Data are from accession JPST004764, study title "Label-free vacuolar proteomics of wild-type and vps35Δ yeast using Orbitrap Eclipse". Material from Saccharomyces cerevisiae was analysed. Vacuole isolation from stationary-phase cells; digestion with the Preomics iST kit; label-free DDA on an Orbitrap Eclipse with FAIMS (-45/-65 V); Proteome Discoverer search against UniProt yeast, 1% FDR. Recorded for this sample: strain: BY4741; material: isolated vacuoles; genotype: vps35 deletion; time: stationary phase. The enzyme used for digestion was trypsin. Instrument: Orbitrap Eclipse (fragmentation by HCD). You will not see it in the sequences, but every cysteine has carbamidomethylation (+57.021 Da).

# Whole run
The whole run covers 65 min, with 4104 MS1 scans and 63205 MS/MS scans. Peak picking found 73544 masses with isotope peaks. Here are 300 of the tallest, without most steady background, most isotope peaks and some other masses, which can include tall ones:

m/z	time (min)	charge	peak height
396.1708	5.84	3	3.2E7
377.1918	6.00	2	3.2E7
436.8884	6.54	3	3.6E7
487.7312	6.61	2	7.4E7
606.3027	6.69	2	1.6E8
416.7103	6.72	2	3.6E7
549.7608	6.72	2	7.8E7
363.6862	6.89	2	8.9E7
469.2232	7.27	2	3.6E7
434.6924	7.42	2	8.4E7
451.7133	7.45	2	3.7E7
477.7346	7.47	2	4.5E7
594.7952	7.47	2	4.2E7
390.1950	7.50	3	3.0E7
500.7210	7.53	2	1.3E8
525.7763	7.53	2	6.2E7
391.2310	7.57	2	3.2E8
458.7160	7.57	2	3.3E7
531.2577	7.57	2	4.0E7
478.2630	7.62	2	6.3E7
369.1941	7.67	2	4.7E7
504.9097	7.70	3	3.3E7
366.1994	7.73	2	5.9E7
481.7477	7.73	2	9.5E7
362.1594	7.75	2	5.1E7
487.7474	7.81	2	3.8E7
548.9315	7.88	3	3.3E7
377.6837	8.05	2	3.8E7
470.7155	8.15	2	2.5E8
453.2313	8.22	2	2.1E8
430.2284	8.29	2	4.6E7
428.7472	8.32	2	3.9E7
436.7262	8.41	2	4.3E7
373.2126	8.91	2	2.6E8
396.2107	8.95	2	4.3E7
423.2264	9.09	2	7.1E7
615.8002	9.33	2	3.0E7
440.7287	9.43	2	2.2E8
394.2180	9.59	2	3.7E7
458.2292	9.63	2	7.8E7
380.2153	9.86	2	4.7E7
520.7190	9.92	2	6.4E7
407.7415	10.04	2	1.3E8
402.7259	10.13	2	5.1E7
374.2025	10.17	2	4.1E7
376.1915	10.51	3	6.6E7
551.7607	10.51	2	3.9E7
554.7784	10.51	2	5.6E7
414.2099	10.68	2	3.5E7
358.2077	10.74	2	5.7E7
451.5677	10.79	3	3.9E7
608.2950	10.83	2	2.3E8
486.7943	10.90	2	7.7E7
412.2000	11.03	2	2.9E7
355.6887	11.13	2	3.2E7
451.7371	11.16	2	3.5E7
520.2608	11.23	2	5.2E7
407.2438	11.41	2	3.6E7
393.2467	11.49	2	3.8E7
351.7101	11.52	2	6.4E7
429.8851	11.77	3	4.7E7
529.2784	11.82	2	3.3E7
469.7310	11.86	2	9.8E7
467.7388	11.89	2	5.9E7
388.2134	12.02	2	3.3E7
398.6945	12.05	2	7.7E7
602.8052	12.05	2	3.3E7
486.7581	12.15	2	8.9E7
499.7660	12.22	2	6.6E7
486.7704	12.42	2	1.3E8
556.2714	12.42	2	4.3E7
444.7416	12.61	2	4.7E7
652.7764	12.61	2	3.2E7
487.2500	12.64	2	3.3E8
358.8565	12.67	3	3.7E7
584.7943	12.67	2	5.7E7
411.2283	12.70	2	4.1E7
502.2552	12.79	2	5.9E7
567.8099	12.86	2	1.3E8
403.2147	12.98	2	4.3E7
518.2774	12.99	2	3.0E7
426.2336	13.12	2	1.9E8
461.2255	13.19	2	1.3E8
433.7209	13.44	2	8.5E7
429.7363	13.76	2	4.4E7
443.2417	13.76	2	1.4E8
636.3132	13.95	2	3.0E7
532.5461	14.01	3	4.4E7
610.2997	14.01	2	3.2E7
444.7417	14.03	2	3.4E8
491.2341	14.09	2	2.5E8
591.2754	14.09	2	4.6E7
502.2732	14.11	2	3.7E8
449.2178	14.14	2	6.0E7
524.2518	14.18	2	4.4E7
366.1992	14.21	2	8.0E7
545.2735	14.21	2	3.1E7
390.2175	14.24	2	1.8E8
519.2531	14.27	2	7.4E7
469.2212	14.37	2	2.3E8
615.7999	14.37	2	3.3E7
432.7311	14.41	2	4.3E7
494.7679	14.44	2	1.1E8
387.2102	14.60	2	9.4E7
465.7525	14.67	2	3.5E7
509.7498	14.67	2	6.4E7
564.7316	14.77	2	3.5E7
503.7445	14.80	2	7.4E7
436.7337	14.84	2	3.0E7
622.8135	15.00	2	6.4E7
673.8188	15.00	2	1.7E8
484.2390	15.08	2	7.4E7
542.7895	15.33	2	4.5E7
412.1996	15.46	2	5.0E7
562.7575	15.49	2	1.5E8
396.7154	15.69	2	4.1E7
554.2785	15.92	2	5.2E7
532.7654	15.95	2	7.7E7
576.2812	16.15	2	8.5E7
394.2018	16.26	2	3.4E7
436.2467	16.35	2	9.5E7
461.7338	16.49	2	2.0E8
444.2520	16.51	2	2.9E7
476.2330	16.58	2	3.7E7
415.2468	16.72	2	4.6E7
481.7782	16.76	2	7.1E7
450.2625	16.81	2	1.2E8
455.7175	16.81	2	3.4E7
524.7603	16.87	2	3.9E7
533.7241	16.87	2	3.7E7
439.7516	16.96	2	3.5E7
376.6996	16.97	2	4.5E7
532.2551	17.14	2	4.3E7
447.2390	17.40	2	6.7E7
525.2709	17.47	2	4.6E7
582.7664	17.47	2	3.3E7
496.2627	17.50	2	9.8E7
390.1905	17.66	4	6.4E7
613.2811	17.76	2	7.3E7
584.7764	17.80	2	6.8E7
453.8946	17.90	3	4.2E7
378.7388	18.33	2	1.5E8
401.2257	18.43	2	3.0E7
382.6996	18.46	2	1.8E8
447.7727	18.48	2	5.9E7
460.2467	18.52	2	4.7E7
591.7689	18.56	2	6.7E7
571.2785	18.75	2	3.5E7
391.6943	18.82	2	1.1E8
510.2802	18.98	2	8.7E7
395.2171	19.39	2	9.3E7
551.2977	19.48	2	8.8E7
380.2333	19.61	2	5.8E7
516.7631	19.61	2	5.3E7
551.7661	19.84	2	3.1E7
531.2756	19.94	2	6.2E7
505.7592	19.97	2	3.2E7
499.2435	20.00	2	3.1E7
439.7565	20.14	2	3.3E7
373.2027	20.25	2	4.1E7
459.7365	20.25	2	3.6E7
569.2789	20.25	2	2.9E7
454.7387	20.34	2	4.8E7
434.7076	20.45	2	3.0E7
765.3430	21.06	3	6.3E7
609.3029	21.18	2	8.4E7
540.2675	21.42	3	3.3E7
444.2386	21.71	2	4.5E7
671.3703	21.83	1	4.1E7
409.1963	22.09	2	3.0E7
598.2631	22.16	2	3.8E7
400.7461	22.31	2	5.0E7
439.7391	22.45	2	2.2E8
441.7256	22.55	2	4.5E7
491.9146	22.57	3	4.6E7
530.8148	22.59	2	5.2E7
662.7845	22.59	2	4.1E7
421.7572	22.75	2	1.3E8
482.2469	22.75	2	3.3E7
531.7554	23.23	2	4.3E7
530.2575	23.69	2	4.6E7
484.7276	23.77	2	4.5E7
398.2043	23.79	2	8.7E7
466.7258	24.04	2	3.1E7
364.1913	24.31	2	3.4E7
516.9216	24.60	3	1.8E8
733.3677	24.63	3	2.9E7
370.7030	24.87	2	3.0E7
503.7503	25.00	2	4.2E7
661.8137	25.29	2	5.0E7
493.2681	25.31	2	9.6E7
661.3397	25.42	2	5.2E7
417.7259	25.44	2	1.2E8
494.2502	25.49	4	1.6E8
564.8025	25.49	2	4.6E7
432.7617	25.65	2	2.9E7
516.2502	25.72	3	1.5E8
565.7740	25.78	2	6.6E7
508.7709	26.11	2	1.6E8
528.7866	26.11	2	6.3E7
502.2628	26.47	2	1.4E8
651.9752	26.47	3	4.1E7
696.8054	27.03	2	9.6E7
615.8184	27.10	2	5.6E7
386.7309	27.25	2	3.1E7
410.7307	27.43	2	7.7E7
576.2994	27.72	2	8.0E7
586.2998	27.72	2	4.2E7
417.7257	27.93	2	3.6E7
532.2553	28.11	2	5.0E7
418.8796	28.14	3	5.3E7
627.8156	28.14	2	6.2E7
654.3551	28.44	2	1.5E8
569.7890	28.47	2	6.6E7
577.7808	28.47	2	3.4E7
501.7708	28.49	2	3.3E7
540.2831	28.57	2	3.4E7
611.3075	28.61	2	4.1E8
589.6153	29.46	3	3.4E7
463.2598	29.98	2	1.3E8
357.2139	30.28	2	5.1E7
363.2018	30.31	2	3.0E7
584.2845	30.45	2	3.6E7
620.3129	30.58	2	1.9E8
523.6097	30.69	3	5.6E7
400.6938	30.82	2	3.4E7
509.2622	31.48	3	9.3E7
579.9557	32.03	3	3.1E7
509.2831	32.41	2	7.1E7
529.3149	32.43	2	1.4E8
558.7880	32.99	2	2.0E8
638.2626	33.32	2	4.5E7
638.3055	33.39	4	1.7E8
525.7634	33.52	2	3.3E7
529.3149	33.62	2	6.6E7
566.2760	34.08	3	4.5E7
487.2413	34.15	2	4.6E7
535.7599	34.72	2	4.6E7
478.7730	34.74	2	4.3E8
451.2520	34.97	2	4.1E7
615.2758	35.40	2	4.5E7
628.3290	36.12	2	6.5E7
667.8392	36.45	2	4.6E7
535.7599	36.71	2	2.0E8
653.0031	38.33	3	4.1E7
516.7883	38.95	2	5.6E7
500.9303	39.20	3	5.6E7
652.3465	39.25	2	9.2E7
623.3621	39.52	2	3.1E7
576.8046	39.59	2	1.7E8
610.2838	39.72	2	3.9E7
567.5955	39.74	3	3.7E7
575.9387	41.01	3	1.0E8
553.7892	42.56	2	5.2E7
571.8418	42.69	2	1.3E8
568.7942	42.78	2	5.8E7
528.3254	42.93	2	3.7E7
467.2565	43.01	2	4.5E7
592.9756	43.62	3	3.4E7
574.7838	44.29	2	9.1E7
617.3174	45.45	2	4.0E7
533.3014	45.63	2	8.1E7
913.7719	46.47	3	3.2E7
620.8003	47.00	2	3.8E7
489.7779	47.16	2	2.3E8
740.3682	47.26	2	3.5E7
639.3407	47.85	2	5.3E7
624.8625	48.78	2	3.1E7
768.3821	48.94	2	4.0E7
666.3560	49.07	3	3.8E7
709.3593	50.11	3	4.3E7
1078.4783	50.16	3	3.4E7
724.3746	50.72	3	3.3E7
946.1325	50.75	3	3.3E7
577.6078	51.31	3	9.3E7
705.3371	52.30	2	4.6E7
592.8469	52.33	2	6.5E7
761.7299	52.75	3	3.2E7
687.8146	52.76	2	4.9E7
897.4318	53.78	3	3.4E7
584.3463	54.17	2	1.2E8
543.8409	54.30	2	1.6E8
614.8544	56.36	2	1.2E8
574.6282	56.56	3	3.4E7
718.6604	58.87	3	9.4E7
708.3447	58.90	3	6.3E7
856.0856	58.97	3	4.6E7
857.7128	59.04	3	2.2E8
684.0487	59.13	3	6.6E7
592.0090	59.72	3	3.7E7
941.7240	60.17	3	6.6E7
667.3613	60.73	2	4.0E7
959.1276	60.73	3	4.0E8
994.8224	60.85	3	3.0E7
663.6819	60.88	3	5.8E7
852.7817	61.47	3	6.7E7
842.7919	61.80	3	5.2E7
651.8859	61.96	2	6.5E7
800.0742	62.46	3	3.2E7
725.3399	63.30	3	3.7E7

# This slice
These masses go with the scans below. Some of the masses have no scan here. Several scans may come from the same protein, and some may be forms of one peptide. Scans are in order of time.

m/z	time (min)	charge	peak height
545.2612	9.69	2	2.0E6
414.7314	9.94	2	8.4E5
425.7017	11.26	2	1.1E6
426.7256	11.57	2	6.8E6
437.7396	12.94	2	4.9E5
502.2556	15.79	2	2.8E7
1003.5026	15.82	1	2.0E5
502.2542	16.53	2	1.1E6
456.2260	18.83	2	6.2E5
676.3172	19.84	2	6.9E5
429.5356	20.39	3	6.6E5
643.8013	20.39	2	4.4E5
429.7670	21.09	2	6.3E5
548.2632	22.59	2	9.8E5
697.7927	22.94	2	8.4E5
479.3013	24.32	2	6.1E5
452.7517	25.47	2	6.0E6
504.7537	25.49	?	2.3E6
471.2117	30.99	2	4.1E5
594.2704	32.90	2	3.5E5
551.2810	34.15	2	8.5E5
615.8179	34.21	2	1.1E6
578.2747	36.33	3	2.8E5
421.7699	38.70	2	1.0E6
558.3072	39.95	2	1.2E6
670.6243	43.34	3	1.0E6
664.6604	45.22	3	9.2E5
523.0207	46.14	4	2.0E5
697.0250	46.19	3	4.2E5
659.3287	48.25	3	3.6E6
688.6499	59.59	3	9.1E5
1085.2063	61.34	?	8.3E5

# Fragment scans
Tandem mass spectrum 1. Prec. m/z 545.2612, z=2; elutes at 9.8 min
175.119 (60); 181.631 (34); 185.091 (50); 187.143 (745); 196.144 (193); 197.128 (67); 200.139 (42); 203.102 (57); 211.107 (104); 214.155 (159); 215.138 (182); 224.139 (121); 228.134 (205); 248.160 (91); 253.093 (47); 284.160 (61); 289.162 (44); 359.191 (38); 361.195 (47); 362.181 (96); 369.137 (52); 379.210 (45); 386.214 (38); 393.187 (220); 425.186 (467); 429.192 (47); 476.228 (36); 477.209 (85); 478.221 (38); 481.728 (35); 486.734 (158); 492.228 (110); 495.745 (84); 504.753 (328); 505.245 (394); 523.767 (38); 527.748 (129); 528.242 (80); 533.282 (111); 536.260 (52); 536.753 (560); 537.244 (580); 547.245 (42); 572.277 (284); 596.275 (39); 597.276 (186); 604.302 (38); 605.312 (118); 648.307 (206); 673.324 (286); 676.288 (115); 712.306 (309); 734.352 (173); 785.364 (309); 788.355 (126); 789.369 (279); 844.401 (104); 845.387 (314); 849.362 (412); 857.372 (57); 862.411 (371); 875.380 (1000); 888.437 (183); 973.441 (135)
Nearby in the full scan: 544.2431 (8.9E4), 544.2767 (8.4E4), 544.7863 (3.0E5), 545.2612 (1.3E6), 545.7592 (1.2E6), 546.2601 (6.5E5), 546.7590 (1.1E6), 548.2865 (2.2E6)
Annotation: 875.380 [y8], 187.143 [a2], 712.306 [b7-NH3], 673.324 [y6], 572.277 [y5], 215.138 [b2], 788.355 [y7], 197.128 [b2-H2O], 284.160 [b3-H2O], 175.119 [y1], 857.372 [y8-H2O], 536.260 [precursor-H2O 2+], 429.192 [y8-H2O 2+]
First choice: TLSDTPNGER, 99%
Source protein: MEMO1 family protein MHO1 (MHO1, P47085)
Likely co-fragmented peptide: VQQELDETK/2 at m/z 545.27, with 228.134 [b2], 248.160 [y2], 492.228 [y4], 605.312 [y5], 734.352 [y6], 862.411 [y7]

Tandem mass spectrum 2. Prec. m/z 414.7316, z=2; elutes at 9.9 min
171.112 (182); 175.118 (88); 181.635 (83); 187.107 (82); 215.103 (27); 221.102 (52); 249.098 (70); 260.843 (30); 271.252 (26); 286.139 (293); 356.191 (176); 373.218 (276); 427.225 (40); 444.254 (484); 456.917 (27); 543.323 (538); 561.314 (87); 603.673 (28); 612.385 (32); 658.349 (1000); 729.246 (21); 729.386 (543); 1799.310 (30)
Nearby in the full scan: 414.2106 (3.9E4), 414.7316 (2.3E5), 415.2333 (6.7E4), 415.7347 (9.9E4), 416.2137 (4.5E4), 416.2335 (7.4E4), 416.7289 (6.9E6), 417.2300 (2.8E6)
Annotation: 658.349 [y6], 729.386 [y7], 543.323 [y5], 444.254 [y4], 286.139 [b3], 373.218 [y3], 171.112 [b2], 356.191 [y3-NH3], 175.118 [y1], 187.107 [internal DV-CO], 427.225 [y4-NH3], 215.103 [internal DV]
First choice: VADVAPTR, 99%
Source protein: Chromatin-remodeling ATPase INO80 (INO80, P53115)

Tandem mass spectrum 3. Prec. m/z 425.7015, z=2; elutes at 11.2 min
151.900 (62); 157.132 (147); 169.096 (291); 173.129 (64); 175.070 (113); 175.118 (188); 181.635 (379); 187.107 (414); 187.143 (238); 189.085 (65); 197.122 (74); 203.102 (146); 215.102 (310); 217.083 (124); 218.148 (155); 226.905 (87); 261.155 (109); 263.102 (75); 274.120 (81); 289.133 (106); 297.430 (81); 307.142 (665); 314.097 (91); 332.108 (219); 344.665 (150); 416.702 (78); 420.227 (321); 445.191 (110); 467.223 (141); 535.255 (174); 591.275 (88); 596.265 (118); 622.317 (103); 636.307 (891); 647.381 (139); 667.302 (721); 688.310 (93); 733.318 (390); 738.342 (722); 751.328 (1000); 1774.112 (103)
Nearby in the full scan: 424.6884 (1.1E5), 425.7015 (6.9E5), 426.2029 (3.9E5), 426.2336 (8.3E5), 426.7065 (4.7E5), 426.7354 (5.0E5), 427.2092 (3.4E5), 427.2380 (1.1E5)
Annotation: 751.328 [y6], 636.307 [y5], 307.142 [y2], 187.107 [a2], 733.318 [y6-H2O], 420.227 [y3], 215.102 [b2], 332.108 [internal DTD], 535.255 [y4], 217.083 [internal DT], 445.191 [internal DTDL], 289.133 [y2-H2O], 314.097 [internal DTD-H2O], 274.120 [internal LC], 416.702 [precursor-H2O 2+], 189.085 [internal DT-CO]
First choice: VDTDLCK, 99%
Source protein: MEMO1 family protein MHO1 (MHO1, P47085)

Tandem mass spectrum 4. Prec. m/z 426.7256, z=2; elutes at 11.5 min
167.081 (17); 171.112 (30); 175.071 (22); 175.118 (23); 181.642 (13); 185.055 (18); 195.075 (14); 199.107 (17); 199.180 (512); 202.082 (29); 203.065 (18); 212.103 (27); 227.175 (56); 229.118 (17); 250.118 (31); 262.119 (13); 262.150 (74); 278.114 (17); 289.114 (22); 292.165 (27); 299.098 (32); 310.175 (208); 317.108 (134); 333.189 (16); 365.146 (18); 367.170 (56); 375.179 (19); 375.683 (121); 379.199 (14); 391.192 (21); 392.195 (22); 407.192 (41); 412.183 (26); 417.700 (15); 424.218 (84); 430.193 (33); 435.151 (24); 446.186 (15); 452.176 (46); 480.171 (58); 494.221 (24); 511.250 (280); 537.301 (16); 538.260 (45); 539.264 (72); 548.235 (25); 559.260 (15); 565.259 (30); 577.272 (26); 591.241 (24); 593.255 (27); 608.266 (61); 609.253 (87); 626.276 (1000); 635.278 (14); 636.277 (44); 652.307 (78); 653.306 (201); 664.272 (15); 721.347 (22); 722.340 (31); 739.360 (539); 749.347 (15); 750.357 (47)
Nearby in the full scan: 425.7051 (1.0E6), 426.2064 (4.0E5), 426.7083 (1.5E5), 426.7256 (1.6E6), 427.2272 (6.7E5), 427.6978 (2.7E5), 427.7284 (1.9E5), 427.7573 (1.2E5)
Annotation: 626.276 [y5], 739.360 [y6], 199.180 [a2], 511.250 [y4], 310.175 [y2], 317.108 [internal DSN], 609.253 [y5-NH3], 424.218 [y3], 608.266 [y5-H2O], 480.171 [internal DSNY], 227.175 [b2], 407.192 [y3-NH3], 430.193 [internal IDSN], 299.098 [internal DSN-H2O], 722.340 [y6-NH3], 250.118 [internal NY-CO], 202.082 [internal SN], 292.165 [y2-H2O], 494.221 [y4-NH3], 175.071 [internal DS-CO], 721.347 [y6-H2O], 203.065 [internal DS], 365.146 [internal SNY], 185.055 [internal DS-H2O], 278.114 [internal NY], 229.118 [internal ID]
First choice: IIDSNYK, 99%
Source protein: Protein SSO2 (SSO2, P39926)

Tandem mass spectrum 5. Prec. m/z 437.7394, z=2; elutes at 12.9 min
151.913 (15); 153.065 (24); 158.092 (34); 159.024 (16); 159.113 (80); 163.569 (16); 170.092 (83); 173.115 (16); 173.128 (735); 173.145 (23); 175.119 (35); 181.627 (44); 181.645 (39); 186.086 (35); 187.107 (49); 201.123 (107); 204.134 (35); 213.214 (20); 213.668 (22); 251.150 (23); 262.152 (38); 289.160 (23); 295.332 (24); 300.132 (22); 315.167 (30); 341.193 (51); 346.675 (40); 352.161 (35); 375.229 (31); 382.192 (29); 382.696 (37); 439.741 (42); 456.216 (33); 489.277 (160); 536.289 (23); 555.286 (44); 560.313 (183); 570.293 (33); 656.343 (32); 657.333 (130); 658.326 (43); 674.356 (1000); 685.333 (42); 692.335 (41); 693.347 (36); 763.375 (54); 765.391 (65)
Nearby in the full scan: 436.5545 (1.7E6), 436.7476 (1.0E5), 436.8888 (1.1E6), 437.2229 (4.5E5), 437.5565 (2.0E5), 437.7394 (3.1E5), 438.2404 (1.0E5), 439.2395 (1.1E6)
Annotation: 674.356 [y6], 173.128 [a2], 560.313 [y5], 489.277 [y4], 657.333 [y6-NH3], 201.123 [b2], 262.152 [y2], 186.086 [internal NA], 175.119 [y1], 158.092 [y1-NH3], 656.343 [y6-H2O], 315.167 [b3], 300.132 [internal NAN]
First choice: SINANLSR, 99%
Source protein: Protein SSO2 (SSO2, P39926)

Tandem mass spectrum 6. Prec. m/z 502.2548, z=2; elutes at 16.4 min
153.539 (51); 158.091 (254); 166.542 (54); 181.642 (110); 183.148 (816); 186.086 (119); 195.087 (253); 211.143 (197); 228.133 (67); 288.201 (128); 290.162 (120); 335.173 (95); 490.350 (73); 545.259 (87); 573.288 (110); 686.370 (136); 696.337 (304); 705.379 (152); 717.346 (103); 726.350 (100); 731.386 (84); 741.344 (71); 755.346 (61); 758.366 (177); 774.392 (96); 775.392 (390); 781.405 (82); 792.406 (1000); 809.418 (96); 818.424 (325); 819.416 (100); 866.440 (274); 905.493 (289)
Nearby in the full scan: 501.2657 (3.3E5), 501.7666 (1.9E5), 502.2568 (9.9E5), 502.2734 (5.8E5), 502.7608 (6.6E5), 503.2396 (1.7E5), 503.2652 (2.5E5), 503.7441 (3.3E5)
Annotation: 696.337 [y6], 866.440 [y8], 195.087 [b2], 290.162 [b3-H2O], 726.350 [b7], 809.418 [y7], 335.173 [y3]
First choice: HGLPTYGMK, 99%
Source protein: Chromatin-remodeling ATPase INO80 (INO80, P53115)

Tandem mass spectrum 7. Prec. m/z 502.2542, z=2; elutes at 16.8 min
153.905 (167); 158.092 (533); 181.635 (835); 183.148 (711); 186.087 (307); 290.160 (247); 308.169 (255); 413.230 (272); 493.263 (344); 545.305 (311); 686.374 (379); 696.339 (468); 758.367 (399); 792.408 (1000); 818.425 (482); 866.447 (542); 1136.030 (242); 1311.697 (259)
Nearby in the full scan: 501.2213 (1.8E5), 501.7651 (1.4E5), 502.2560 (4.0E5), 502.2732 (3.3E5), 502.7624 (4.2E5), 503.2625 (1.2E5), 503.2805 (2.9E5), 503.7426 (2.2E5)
Annotation: 792.408 [y7-NH3], 866.447 [y8], 696.339 [y6], 308.169 [b3], 290.160 [b3-H2O]
First choice: HGLPTYGMK, 90%
Source protein: Chromatin-remodeling ATPase INO80 (INO80, P53115)

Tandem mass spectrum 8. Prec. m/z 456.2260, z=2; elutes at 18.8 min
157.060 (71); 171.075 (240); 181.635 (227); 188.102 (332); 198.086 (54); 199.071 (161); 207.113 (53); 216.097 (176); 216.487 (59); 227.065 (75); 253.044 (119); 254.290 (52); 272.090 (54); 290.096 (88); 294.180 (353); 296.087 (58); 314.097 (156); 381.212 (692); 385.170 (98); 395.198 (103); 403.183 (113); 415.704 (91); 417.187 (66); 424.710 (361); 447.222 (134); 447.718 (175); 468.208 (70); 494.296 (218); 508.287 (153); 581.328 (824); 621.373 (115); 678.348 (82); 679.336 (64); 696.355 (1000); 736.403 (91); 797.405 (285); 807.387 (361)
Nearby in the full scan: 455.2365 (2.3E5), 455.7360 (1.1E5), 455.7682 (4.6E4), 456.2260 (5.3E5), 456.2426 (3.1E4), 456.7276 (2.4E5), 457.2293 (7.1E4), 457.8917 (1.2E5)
Annotation: 696.355 [y6], 581.328 [y5], 381.212 [y3], 294.180 [y2], 188.102 [a2], 797.405 [y7], 494.296 [y4], 216.097 [b2], 199.071 [b2-NH3], 314.097 [b3-NH3], 447.222 [precursor-H2O 2+], 403.183 [internal DSLS], 678.348 [y6-H2O], 198.086 [b2-H2O]
First choice: NTDSLSFK, 99%
Source protein: Chromatin-remodeling ATPase INO80 (INO80, P53115)

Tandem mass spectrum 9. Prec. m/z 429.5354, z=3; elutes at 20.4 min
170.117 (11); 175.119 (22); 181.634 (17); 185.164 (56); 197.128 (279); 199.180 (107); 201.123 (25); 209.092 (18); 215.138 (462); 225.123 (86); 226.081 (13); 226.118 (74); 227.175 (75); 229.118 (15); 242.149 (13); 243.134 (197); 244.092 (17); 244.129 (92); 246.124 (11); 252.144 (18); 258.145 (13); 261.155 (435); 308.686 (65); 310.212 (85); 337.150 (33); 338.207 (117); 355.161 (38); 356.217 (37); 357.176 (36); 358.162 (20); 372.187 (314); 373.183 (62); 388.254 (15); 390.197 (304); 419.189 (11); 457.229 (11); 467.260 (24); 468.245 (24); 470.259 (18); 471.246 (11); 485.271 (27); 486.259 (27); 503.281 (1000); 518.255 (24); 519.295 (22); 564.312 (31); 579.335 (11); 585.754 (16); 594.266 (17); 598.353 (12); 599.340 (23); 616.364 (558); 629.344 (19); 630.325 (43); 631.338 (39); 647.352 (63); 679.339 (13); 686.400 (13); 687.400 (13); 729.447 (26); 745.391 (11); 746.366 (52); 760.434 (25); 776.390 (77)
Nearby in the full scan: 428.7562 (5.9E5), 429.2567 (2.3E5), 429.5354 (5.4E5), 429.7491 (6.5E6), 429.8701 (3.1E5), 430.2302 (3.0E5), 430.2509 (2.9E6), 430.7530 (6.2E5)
Annotation: 776.390 [y6], 226.118 [y3 2+], 564.312 [y4], 175.119 [y1], 594.266 [y9 2+], 585.754 [y9-NH3 2+], 679.339 [y5], 457.229 [y7 2+]
First choice: VCNHPDLFER, 90%
Source protein: Chromatin-remodeling ATPase INO80 (INO80, P53115)

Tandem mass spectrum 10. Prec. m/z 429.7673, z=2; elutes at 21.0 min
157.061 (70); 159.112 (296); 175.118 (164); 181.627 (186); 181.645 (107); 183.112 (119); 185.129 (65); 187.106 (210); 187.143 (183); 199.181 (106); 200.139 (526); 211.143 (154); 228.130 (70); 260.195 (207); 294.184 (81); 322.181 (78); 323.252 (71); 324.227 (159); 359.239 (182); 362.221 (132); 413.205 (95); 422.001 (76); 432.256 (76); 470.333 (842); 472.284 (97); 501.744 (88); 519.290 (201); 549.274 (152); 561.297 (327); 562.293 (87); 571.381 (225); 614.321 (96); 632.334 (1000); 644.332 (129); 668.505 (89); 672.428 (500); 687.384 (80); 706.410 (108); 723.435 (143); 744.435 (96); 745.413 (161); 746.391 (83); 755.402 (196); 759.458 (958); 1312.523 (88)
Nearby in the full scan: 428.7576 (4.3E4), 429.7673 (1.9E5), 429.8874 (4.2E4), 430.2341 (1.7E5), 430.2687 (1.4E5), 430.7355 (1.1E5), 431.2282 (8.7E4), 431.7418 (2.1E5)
Annotation: 759.458 [y7], 470.333 [y4], 672.428 [y6], 159.112 [a2], 571.381 [y5], 187.106 [b2], 260.195 [y2], 324.227 [internal PLL]
First choice: VSTTPLLK, 99%
Source protein: Chromatin-remodeling ATPase INO80 (INO80, P53115)

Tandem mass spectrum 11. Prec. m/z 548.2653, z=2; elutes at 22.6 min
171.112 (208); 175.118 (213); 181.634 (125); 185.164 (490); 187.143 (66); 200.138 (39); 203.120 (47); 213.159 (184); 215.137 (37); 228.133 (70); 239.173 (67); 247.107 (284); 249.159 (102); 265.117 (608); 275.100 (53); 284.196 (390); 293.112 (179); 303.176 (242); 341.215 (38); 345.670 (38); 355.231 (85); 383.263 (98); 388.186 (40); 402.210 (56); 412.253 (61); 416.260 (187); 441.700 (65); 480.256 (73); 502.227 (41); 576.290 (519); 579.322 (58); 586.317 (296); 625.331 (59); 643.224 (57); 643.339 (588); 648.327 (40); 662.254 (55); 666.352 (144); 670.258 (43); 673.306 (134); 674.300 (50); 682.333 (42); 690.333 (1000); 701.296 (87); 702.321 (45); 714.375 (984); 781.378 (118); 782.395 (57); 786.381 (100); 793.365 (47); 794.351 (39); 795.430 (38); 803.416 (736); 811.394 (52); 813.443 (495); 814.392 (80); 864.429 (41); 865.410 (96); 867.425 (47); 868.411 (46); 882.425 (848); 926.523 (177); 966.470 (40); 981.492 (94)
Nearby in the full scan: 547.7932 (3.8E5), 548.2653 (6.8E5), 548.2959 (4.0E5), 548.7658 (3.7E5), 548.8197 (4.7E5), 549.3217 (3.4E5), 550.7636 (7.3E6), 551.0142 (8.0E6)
Annotation: 690.333 [y5], 803.416 [y6], 265.117 [a2], 576.290 [y4], 303.176 [y2], 175.118 [y1], 416.260 [y3], 293.112 [b2], 673.306 [y5-NH3], 402.210 [y6 2+], 662.254 [b5-H2O], 275.100 [b2-H2O], 502.227 [b4-H2O], 388.186 [b3-H2O], 966.470 [y7], 345.670 [y5 2+]
First choice: EYLNCIQR, 99%
Source protein: Chromatin-remodeling ATPase INO80 (INO80, P53115)

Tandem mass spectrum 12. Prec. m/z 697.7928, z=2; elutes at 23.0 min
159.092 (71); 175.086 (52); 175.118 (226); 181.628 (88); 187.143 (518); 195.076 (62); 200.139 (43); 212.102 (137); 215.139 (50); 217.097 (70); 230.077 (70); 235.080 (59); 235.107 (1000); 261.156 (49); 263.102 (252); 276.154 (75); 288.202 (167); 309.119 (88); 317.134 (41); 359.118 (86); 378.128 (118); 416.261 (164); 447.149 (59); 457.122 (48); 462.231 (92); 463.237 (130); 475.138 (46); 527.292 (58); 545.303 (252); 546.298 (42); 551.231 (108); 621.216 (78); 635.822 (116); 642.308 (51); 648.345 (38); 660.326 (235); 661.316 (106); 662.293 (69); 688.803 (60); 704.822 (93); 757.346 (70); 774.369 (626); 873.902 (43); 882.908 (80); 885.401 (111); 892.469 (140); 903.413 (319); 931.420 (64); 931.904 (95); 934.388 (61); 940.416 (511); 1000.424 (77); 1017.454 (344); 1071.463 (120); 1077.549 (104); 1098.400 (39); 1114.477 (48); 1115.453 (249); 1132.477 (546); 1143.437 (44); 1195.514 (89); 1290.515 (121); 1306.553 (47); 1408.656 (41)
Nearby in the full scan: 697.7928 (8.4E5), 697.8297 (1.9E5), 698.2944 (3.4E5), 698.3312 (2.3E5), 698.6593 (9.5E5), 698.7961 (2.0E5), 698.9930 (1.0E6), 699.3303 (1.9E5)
Annotation: 235.107 [a2], 774.369 [y6], 1132.477 [y9], 1017.454 [y8], 903.413 [y7], 263.102 [b2], 545.303 [y4], 1115.453 [y9-NH3], 660.326 [y5], 175.118 [y1], 288.202 [y2], 416.261 [y3], 378.128 [b3], 885.401 [y7-H2O], 359.118 [internal DNE], 621.216 [b5], 1000.424 [y8-NH3], 757.346 [y6-NH3], 230.077 [internal DN], 527.292 [y4-H2O], 1114.477 [y9-H2O], 475.138 [b4-NH3]
First choice: DFDNENDEQLR, 99%
Source protein: Chromatin-remodeling ATPase INO80 (INO80, P53115)

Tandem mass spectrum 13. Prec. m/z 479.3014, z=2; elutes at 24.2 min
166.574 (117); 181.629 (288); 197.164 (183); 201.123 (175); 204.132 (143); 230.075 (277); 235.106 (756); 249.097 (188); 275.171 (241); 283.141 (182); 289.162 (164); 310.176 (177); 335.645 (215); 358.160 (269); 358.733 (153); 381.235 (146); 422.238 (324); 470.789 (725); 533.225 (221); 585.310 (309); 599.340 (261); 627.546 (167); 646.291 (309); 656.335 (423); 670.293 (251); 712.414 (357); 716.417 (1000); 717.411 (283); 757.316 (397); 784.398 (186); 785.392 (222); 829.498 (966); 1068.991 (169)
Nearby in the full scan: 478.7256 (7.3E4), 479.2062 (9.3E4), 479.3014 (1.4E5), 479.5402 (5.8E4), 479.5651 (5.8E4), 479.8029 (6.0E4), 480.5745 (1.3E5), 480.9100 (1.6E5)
Annotation: 716.417 [y6], 829.498 [y7], 470.789 [precursor-NH3 2+], 712.414 [b6], 358.160 [internal LDE], 599.340 [b5]
First choice: KLDELLVK, 95%
Source protein: Chromatin-remodeling ATPase INO80 (INO80, P53115)

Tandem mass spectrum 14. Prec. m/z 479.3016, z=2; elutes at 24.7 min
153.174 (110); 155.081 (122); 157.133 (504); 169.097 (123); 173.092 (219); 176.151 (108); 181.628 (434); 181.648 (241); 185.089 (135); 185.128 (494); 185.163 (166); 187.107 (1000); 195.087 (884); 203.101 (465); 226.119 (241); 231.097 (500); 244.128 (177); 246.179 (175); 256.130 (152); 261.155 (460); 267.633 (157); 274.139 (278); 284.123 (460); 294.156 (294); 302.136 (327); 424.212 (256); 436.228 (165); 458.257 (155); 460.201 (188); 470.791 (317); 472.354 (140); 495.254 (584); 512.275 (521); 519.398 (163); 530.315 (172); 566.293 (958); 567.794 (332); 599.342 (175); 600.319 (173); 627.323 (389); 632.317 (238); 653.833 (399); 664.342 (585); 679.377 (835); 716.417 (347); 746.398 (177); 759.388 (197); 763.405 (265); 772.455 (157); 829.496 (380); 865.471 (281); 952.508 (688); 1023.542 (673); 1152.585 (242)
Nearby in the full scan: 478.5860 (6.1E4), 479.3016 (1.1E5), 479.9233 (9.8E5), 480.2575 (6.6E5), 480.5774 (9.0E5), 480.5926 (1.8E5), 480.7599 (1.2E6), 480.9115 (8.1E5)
Same precursor as scan 13 and at about the same time. The peaks in common include scan 13's b5, y6 and y7.
Annotation: 829.496 [y7], 716.417 [y6], 470.791 [precursor-NH3 2+], 246.179 [y2], 599.342 [b5], 472.354 [y4]
First choice: KLDELLVK, 90%
Source protein: Chromatin-remodeling ATPase INO80 (INO80, P53115)

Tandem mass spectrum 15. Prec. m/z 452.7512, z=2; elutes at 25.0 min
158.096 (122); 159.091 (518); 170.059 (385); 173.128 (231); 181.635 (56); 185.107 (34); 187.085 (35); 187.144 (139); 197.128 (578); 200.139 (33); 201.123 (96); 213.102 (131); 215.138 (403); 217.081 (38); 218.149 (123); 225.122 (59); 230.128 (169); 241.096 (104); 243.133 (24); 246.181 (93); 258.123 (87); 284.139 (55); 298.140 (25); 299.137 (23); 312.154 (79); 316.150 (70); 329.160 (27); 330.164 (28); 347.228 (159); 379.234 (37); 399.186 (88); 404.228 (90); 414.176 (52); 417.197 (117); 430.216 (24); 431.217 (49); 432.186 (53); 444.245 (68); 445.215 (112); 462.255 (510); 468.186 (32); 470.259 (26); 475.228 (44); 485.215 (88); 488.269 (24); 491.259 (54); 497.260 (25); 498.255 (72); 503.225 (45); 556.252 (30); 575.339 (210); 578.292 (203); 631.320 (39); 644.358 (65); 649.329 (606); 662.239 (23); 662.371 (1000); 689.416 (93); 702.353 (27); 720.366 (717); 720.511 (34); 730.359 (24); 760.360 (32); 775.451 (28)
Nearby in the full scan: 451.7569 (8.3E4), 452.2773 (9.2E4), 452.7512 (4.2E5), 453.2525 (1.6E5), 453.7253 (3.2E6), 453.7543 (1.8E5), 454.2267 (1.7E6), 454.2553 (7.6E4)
Annotation: 662.371 [y6], 462.255 [y4], 215.138 [a2], 575.339 [y5], 347.228 [y3], 417.197 [internal SLDT], 246.181 [y2], 312.154 [b3-H2O], 316.150 [internal SLD], 444.245 [y4-H2O], 644.358 [y6-H2O], 225.122 [b2-H2O], 330.164 [b3], 775.451 [y7], 298.140 [internal SLD-H2O], 243.133 [b2]
First choice: EISLDTVK, 99%
Source protein: MEMO1 family protein MHO1 (MHO1, P47085)

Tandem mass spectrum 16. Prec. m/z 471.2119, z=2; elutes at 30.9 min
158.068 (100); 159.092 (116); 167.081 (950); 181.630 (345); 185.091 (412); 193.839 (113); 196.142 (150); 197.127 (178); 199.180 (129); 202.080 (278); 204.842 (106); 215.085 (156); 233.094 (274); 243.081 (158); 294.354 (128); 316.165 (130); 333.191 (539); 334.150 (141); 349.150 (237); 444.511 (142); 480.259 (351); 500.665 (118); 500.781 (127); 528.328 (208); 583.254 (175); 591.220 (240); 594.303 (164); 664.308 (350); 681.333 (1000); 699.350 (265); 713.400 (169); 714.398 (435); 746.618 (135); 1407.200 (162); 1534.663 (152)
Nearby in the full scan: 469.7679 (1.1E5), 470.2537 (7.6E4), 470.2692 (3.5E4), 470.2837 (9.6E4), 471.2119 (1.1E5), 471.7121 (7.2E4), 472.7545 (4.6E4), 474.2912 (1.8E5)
Annotation: 681.333 [y5], 333.191 [y2], 480.259 [y3], 664.308 [y5-NH3], 233.094 [a2], 591.220 [b5-H2O], 349.150 [internal SNF], 594.303 [y4], 243.081 [b2-H2O], 316.165 [y2-NH3], 159.092 [immonium W]
First choice: EMSNFWK, 99%
Source protein: Chromatin-remodeling ATPase INO80 (INO80, P53115)

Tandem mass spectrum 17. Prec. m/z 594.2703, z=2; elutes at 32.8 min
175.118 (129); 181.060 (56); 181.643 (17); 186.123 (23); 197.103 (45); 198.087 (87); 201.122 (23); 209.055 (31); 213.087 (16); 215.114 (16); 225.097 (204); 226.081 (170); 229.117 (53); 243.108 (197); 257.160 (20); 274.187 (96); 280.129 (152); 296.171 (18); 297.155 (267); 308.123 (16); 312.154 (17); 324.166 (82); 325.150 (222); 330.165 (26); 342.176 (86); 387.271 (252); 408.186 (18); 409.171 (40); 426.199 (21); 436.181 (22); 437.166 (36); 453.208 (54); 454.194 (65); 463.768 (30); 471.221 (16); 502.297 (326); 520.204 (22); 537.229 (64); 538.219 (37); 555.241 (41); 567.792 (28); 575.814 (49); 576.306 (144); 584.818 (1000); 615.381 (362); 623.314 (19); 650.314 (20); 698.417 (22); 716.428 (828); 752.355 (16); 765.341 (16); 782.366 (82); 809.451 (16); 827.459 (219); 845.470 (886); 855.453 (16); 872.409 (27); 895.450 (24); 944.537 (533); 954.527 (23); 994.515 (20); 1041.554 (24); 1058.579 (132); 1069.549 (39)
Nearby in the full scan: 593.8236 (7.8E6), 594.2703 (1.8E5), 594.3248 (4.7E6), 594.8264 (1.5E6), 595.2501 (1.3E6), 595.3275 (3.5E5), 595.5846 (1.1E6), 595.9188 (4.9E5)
Annotation: 872.409 [y7]
First choice: EWAEYQSFK, 55%
Source protein: Chromatin-remodeling ATPase INO80 (INO80, P53115), if the peptide is right
Likely co-fragmented peptide: QNVETLDIVR/2 at m/z 593.82, with 175.118 [y1], 243.108 [b2], 274.187 [y2], 342.176 [b3], 387.271 [y3], 471.221 [b4], 502.297 [y4], 615.381 [y5], 716.428 [y6], 845.470 [y7], 944.537 [y8], 1058.579 [y9]

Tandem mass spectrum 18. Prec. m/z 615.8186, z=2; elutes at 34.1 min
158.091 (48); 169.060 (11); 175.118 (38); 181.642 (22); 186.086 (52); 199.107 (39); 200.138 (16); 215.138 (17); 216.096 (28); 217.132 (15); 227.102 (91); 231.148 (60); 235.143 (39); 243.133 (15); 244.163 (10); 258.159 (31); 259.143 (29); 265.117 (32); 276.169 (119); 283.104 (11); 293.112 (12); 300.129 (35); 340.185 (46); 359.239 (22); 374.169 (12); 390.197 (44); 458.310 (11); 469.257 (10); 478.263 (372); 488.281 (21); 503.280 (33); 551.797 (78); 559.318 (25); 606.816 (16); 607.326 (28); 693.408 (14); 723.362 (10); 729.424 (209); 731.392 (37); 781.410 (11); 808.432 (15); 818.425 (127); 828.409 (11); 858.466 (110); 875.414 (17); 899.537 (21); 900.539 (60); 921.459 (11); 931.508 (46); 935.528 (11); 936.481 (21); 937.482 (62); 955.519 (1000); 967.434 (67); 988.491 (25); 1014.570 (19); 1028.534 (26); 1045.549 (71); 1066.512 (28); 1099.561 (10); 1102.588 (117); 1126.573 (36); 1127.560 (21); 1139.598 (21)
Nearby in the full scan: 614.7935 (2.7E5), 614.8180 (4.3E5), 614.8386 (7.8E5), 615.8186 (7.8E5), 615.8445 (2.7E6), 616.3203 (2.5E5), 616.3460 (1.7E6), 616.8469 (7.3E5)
Annotation: 818.425 [y7], 1045.549 [y9], 186.086 [b2], 158.091 [a2], 931.508 [y8], 390.197 [y3], 731.392 [y6], 300.129 [b3], 503.280 [y4], 1066.512 [b10-H2O], 606.816 [precursor-H2O 2+], 283.104 [b3-NH3], 169.060 [b2-NH3], 1099.561 [y10-NH3]
First choice: NANLSDIINEK, 99%
Source protein: Chromatin-remodeling ATPase INO80 (INO80, P53115)

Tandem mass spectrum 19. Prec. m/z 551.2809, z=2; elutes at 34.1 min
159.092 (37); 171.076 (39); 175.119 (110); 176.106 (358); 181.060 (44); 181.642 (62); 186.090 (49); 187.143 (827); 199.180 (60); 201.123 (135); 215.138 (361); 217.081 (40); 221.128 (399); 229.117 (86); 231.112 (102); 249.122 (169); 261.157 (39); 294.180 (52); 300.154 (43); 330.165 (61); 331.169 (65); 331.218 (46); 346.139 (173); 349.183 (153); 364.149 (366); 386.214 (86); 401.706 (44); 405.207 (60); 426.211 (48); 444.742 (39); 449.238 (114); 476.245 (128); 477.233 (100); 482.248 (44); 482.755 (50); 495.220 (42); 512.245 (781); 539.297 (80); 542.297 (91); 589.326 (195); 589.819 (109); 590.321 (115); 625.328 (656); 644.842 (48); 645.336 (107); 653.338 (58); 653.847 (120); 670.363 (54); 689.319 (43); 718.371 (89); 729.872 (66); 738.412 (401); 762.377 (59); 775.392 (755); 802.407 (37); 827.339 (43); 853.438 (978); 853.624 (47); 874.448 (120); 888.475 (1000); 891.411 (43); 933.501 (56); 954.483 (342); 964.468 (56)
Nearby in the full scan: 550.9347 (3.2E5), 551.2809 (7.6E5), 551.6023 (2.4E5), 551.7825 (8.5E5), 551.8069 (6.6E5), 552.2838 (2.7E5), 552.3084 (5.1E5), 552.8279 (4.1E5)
Annotation: 853.438 [y7], 512.245 [y4], 625.328 [y5], 738.412 [y6], 221.128 [a2], 364.149 [b3], 954.483 [y8], 346.139 [b3-H2O], 249.122 [b2], 349.183 [y3], 201.123 [internal DL-CO], 590.321 [b5], 449.238 [a4], 175.119 [y1], 231.112 [b2-H2O], 477.233 [b4], 229.117 [internal DL], 331.169 [y3-H2O], 330.165 [internal TDL], 495.220 [y4-NH3], 217.081 [internal TD]
First choice: FTDLIYSSR, 99%
Source protein: Chromatin-remodeling ATPase INO80 (INO80, P53115)
Likely co-fragmented peptide: TIIGEIATER/2 at m/z 551.81, with 215.138 [b2], 405.207 [y3], 476.245 [y4], 589.326 [y5], 718.371 [y6], 775.392 [y7], 888.475 [y8]

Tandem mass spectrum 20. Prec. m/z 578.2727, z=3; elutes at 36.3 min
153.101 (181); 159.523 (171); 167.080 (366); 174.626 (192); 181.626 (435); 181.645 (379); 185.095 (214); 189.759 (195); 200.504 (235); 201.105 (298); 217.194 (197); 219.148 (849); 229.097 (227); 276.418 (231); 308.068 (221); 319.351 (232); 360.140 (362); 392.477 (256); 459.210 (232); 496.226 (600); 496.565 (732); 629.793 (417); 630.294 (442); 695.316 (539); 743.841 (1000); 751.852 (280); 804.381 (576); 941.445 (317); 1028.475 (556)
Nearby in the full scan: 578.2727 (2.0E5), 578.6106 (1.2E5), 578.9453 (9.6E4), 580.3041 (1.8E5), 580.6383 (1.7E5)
Annotation: 743.841 [y13 2+], 219.148 [a2], 804.381 [y7], 1028.475 [y9], 695.316 [y12 2+], 630.294 [y11 2+ isotope], 629.793 [y11 2+], 360.140 [internal PMM], 941.445 [y8], 459.210 [internal PMMV]
First choice: VFPMMVSHNSVDVDR, 90%
Source protein: MEMO1 family protein MHO1 (MHO1, P47085)

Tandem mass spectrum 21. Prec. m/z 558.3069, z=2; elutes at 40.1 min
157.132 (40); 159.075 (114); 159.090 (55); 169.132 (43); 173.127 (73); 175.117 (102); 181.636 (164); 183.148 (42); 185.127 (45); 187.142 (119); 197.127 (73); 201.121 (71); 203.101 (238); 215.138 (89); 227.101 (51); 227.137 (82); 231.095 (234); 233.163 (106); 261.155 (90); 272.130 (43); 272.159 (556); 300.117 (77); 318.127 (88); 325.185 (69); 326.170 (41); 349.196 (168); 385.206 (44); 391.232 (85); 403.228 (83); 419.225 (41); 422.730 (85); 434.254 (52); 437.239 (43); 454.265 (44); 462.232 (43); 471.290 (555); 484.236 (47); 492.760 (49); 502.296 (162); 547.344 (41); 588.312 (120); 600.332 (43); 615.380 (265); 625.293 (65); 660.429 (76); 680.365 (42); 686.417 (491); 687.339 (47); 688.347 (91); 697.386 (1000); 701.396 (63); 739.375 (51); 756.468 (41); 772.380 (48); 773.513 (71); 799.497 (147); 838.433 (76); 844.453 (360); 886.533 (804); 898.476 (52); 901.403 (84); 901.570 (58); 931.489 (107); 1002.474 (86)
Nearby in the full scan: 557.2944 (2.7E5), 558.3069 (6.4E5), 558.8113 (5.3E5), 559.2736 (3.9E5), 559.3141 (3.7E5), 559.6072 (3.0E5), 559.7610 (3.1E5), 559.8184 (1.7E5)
Annotation: 697.386 [y6], 272.159 [b3], 471.290 [y4], 844.453 [y7], 349.196 [y6 2+], 159.075 [b2], 261.155 [y2], 422.730 [y7 2+], 391.232 [a4], 325.185 [internal PLN], 454.265 [y4-NH3], 437.239 [internal PEPL], 600.332 [y5], 419.225 [b4]
First choice: TGLFPEPLNK, 99%
Source protein: Chromatin-remodeling ATPase INO80 (INO80, P53115)
Likely co-fragmented peptide: LTQILISVTK/2 at m/z 558.35, with 215.138 [b2], 547.344 [y5], 660.429 [y6], 773.513 [y7], 901.570 [y8]

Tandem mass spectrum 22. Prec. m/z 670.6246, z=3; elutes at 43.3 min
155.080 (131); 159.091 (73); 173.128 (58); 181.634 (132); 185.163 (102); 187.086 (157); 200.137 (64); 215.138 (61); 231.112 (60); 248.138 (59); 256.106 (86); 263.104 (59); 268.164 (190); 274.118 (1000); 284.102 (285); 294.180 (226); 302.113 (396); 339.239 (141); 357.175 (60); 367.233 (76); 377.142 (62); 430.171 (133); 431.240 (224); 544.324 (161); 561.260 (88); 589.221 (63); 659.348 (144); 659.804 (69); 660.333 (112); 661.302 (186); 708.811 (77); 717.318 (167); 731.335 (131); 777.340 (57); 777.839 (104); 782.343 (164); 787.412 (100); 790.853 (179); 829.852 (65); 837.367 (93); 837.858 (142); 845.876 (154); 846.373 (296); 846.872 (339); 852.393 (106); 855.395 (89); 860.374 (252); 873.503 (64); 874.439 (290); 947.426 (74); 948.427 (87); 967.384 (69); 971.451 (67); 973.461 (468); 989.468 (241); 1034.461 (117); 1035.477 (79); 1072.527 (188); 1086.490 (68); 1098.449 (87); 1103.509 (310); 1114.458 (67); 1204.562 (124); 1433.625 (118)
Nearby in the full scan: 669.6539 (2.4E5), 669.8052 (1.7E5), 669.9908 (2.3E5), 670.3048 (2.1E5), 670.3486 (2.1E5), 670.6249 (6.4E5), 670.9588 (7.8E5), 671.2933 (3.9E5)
Annotation: 274.118 [a2], 302.113 [b2], 846.872 [y14-NH3 2+ isotope], 1103.509 [y9], 846.373 [y14-NH3 2+], 874.439 [y7], 284.102 [b2-H2O], 989.468 [y8], 294.180 [y2], 431.240 [y3], 790.853 [y13 2+], 717.318 [y12 2+], 782.343 [y13-NH3 2+], 544.324 [y4], 845.876 [y14-H2O 2+], 659.348 [y5], 430.171 [b3], 1204.562 [y10], 1433.625 [y12], 787.412 [y6], 708.811 [y12-NH3 2+], 159.091 [immonium W], 659.804 [y11 2+], 1086.490 [y9-NH3], 971.451 [y8-H2O], 377.142 [internal FDN], 357.175 [internal QDL], 263.104 [internal FD]
First choice: DWQFDNTNDSQDLHFK, 99%
Source protein: Chromatin-remodeling ATPase INO80 (INO80, P53115)

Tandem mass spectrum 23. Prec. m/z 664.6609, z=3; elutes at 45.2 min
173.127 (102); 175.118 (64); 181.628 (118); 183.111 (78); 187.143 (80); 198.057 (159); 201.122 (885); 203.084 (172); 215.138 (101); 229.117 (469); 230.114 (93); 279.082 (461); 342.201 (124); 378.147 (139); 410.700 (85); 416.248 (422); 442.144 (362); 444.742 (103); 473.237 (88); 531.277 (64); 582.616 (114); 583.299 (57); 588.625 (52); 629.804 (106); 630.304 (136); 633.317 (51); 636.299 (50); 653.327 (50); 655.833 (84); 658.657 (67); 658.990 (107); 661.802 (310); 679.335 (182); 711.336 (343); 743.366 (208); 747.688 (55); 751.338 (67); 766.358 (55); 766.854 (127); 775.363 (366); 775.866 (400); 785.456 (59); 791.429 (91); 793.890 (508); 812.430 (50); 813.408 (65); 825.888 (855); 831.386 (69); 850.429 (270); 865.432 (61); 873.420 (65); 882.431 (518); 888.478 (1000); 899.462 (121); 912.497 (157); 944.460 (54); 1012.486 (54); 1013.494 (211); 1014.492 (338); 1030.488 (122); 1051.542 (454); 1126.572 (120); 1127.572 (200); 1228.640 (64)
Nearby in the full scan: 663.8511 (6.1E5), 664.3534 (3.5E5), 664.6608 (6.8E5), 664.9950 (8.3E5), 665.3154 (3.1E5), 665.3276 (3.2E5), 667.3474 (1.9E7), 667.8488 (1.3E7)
Annotation: 201.122 [a2], 825.888 [y13 2+], 882.431 [y14 2+], 793.890 [y13-CH4SO 2+], 229.117 [b2], 775.866 [y12 2+ isotope], 775.363 [y12 2+], 711.336 [y11 2+], 661.802 [y10 2+], 850.429 [y14-CH4SO 2+], 743.366 [y12-CH4SO 2+], 679.335 [y11-CH4SO 2+], 630.304 [y10-CH4SO 2+ isotope], 766.854 [y12-NH3 2+], 342.201 [b3], 658.990 [precursor-NH3 3+], 629.804 [y10-CH4SO 2+], 658.657 [precursor-H2O 3+], 873.420 [y14-H2O 2+], 175.118 [y1], 766.358 [y12-H2O 2+], 588.625 [y14 3+]
First choice: DLLTQVSEEQEM(+15.99)ELRR, 90%
Source protein: Protein SSO2 (SSO2, P39926)
Likely co-fragmented peptide: M(+15.99)MYPFLDPATK/2 at m/z 665.31, with 279.082 [b2], 416.248 [y4], 442.144 [b3], 531.277 [y5], 791.429 [y7], 888.478 [y8], 1051.542 [y9]

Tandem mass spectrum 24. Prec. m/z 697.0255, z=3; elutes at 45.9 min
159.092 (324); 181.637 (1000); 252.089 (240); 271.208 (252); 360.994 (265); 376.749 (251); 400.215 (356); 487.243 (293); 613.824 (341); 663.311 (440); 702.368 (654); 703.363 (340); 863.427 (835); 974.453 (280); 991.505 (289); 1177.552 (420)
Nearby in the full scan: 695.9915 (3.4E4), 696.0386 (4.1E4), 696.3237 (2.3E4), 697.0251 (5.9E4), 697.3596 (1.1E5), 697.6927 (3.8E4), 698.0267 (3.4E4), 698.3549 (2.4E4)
Annotation: 863.427 [y7], 702.368 [b6], 663.311 [y5], 1177.552 [y9], 400.215 [b7 2+], 613.824 [b10 2+], 159.092 [immonium W], 487.243 [y8-H2O 2+], 974.453 [y8-NH3]
First choice: LSHHQVPIWQSIEIMDR, 90%
Source protein: MEMO1 family protein MHO1 (MHO1, P47085)

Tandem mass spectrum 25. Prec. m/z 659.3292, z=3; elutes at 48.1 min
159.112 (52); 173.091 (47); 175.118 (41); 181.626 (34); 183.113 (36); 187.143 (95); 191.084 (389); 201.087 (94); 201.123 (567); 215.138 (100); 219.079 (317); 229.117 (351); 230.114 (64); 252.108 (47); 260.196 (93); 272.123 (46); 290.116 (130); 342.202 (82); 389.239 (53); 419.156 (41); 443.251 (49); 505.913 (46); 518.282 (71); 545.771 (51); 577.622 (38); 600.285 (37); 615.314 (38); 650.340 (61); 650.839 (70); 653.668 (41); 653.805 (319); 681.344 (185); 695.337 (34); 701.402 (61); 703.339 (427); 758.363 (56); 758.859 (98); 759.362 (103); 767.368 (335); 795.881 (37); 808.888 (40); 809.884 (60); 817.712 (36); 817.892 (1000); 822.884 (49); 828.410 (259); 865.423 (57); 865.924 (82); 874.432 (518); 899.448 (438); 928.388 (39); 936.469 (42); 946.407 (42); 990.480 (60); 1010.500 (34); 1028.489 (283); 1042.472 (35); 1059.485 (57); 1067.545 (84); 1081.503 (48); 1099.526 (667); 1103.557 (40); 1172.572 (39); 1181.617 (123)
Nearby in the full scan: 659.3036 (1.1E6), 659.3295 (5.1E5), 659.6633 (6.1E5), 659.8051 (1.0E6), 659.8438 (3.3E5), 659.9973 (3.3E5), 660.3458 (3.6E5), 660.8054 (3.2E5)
Against scan 23, the neutral mass is about 16.00 Da lighter. Shared peaks include scan 23's b2, b3 and y1. Moved by the same mass, divided by the ion's charge: that scan's y10 2+ to 653.805, y11 2+ to 703.339, y12 2+ to 767.368, y13 2+ to 817.892, y14 2+ to 874.432.
Annotation: 817.892 [y13 2+], 201.123 [a2], 874.432 [y14 2+], 703.339 [y11 2+], 229.117 [b2], 767.368 [y12 2+], 653.805 [y10 2+], 759.362 [y12-NH3 2+ isotope], 215.138 [internal LT], 758.859 [y12-NH3 2+], 187.143 [internal LT-CO], 865.924 [y14-NH3 2+], 342.202 [b3], 230.114 [internal TQ], 865.423 [y14-H2O 2+], 758.363 [y12-H2O 2+], 545.771 [y8 2+], 443.251 [b4], 175.118 [y1], 808.888 [y13-H2O 2+]
First choice: DLLTQVSEEQEMELRR, 90%
Source protein: Protein SSO2 (SSO2, P39926)
Likely co-fragmented peptide: SMAEAFYEELK/2 at m/z 659.30, with 219.079 [b2], 260.196 [y2], 290.116 [b3], 389.239 [y3], 419.156 [b4], 518.282 [y4], 681.344 [y5], 828.410 [y6], 899.448 [y7], 1028.489 [y8], 1099.526 [y9]

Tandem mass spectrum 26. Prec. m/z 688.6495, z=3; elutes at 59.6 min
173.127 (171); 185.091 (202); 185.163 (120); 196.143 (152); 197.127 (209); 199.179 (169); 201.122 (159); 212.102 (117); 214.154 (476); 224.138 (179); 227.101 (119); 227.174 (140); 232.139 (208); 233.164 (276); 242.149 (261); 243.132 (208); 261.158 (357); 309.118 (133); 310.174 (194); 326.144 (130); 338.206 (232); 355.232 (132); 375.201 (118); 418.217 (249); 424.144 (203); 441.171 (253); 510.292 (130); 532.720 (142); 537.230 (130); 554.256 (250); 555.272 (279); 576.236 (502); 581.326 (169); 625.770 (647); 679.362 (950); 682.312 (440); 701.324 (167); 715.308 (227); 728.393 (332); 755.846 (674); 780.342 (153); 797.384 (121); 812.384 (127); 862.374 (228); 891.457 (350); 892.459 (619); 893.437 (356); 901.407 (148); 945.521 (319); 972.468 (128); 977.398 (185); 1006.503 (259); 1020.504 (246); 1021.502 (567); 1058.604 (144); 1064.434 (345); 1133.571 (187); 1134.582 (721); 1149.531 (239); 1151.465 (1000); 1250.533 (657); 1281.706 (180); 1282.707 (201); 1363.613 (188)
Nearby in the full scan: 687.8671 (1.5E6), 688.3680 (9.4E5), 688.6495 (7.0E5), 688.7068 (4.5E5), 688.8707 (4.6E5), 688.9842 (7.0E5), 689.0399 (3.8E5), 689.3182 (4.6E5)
Annotation: 1151.465 [y9], 755.846 [y12 2+], 1250.533 [y10], 625.770 [y10 2+], 576.236 [y9 2+], 682.312 [y11 2+], 261.158 [internal LF], 1064.434 [y8], 555.272 [y4], 233.164 [internal LF-CO], 441.171 [b4], 554.256 [b5], 418.217 [y3], 862.374 [y6], 715.308 [y5], 232.139 [y2], 424.144 [b4-NH3], 185.091 [a2], 1363.613 [y11], 977.398 [y7], 701.324 [b6], 532.720 [y8 2+], 309.118 [b3-H2O], 537.230 [b5-NH3], 326.144 [internal PNN], 812.384 [y13 2+], 797.384 [b7-NH3], 375.201 [internal NLF], 212.102 [internal PN]
First choice: DPNNLFIVSSDFCHWGR, 99%
Source protein: MEMO1 family protein MHO1 (MHO1, P47085)
Likely co-fragmented peptide: QLLEYFASIYK/2 at m/z 687.87, with 242.149 [b2], 310.174 [y2], 355.232 [b3], 510.292 [y4], 581.326 [y5], 728.393 [y6], 891.457 [y7], 1020.504 [y8]

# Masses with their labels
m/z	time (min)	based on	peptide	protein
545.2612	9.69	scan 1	TLSDTPNGER	MHO1
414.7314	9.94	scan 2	VADVAPTR	INO80
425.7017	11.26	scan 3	VDTDLCK	MHO1
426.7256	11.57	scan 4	IIDSNYK	SSO2
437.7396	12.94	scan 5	SINANLSR	SSO2
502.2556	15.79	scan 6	HGLPTYGMK	INO80
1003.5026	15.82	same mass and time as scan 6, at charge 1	HGLPTYGMK	INO80
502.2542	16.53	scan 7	HGLPTYGMK	INO80
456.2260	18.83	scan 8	NTDSLSFK	INO80
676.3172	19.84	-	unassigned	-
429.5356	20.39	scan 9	VCNHPDLFER	INO80
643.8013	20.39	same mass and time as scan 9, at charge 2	VCNHPDLFER	INO80
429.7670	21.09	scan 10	VSTTPLLK	INO80
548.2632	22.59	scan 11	EYLNCIQR	INO80
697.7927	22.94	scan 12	DFDNENDEQLR	INO80
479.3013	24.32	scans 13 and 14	KLDELLVK	INO80
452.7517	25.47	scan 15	EISLDTVK	MHO1
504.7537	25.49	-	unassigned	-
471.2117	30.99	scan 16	EMSNFWK	INO80
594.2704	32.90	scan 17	EWAEYQSFK (uncertain)	INO80, if the peptide is right
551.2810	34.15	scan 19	FTDLIYSSR	INO80
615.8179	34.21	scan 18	NANLSDIINEK	INO80
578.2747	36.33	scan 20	VFPMMVSHNSVDVDR	MHO1
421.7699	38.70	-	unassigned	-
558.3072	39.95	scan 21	TGLFPEPLNK	INO80
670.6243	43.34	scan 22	DWQFDNTNDSQDLHFK	INO80
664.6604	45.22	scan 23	DLLTQVSEEQEM(+15.99)ELRR	SSO2
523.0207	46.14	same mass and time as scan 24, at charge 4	LSHHQVPIWQSIEIMDR	MHO1
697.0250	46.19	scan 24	LSHHQVPIWQSIEIMDR	MHO1
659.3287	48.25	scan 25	DLLTQVSEEQEMELRR	SSO2
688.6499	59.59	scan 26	DPNNLFIVSSDFCHWGR	MHO1
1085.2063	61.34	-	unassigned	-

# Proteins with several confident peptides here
- Scans 1, 3, 15, 20, 24 and 26: 6 peptides of MEMO1 family protein MHO1 (MHO1, P47085). These scans cover residues 105-111, 155-177, 189-205, 238-254 and 259-268 of its 338 residues.
- Scans 2, 6, 7, 8, 9, 10, 11, 12, 13, 14, 16, 18, 19, 21 and 22: 13 peptides of Chromatin-remodeling ATPase INO80 (INO80, P53115). These scans cover residues 34-41, 93-108, 129-139, 448-456, 538-544, 636-646, 1010-1019, 1070-1078, 1143-1150, 1161-1168, 1201-1208, 1271-1280 and 1303-1310 of its 1489 residues. Scan 17 may belong here too.
- Scans 4, 5, 23 and 25: 3 peptides of Protein SSO2 (SSO2, P39926). These scans cover residues 46-53, 67-82 and 135-141 of its 295 residues.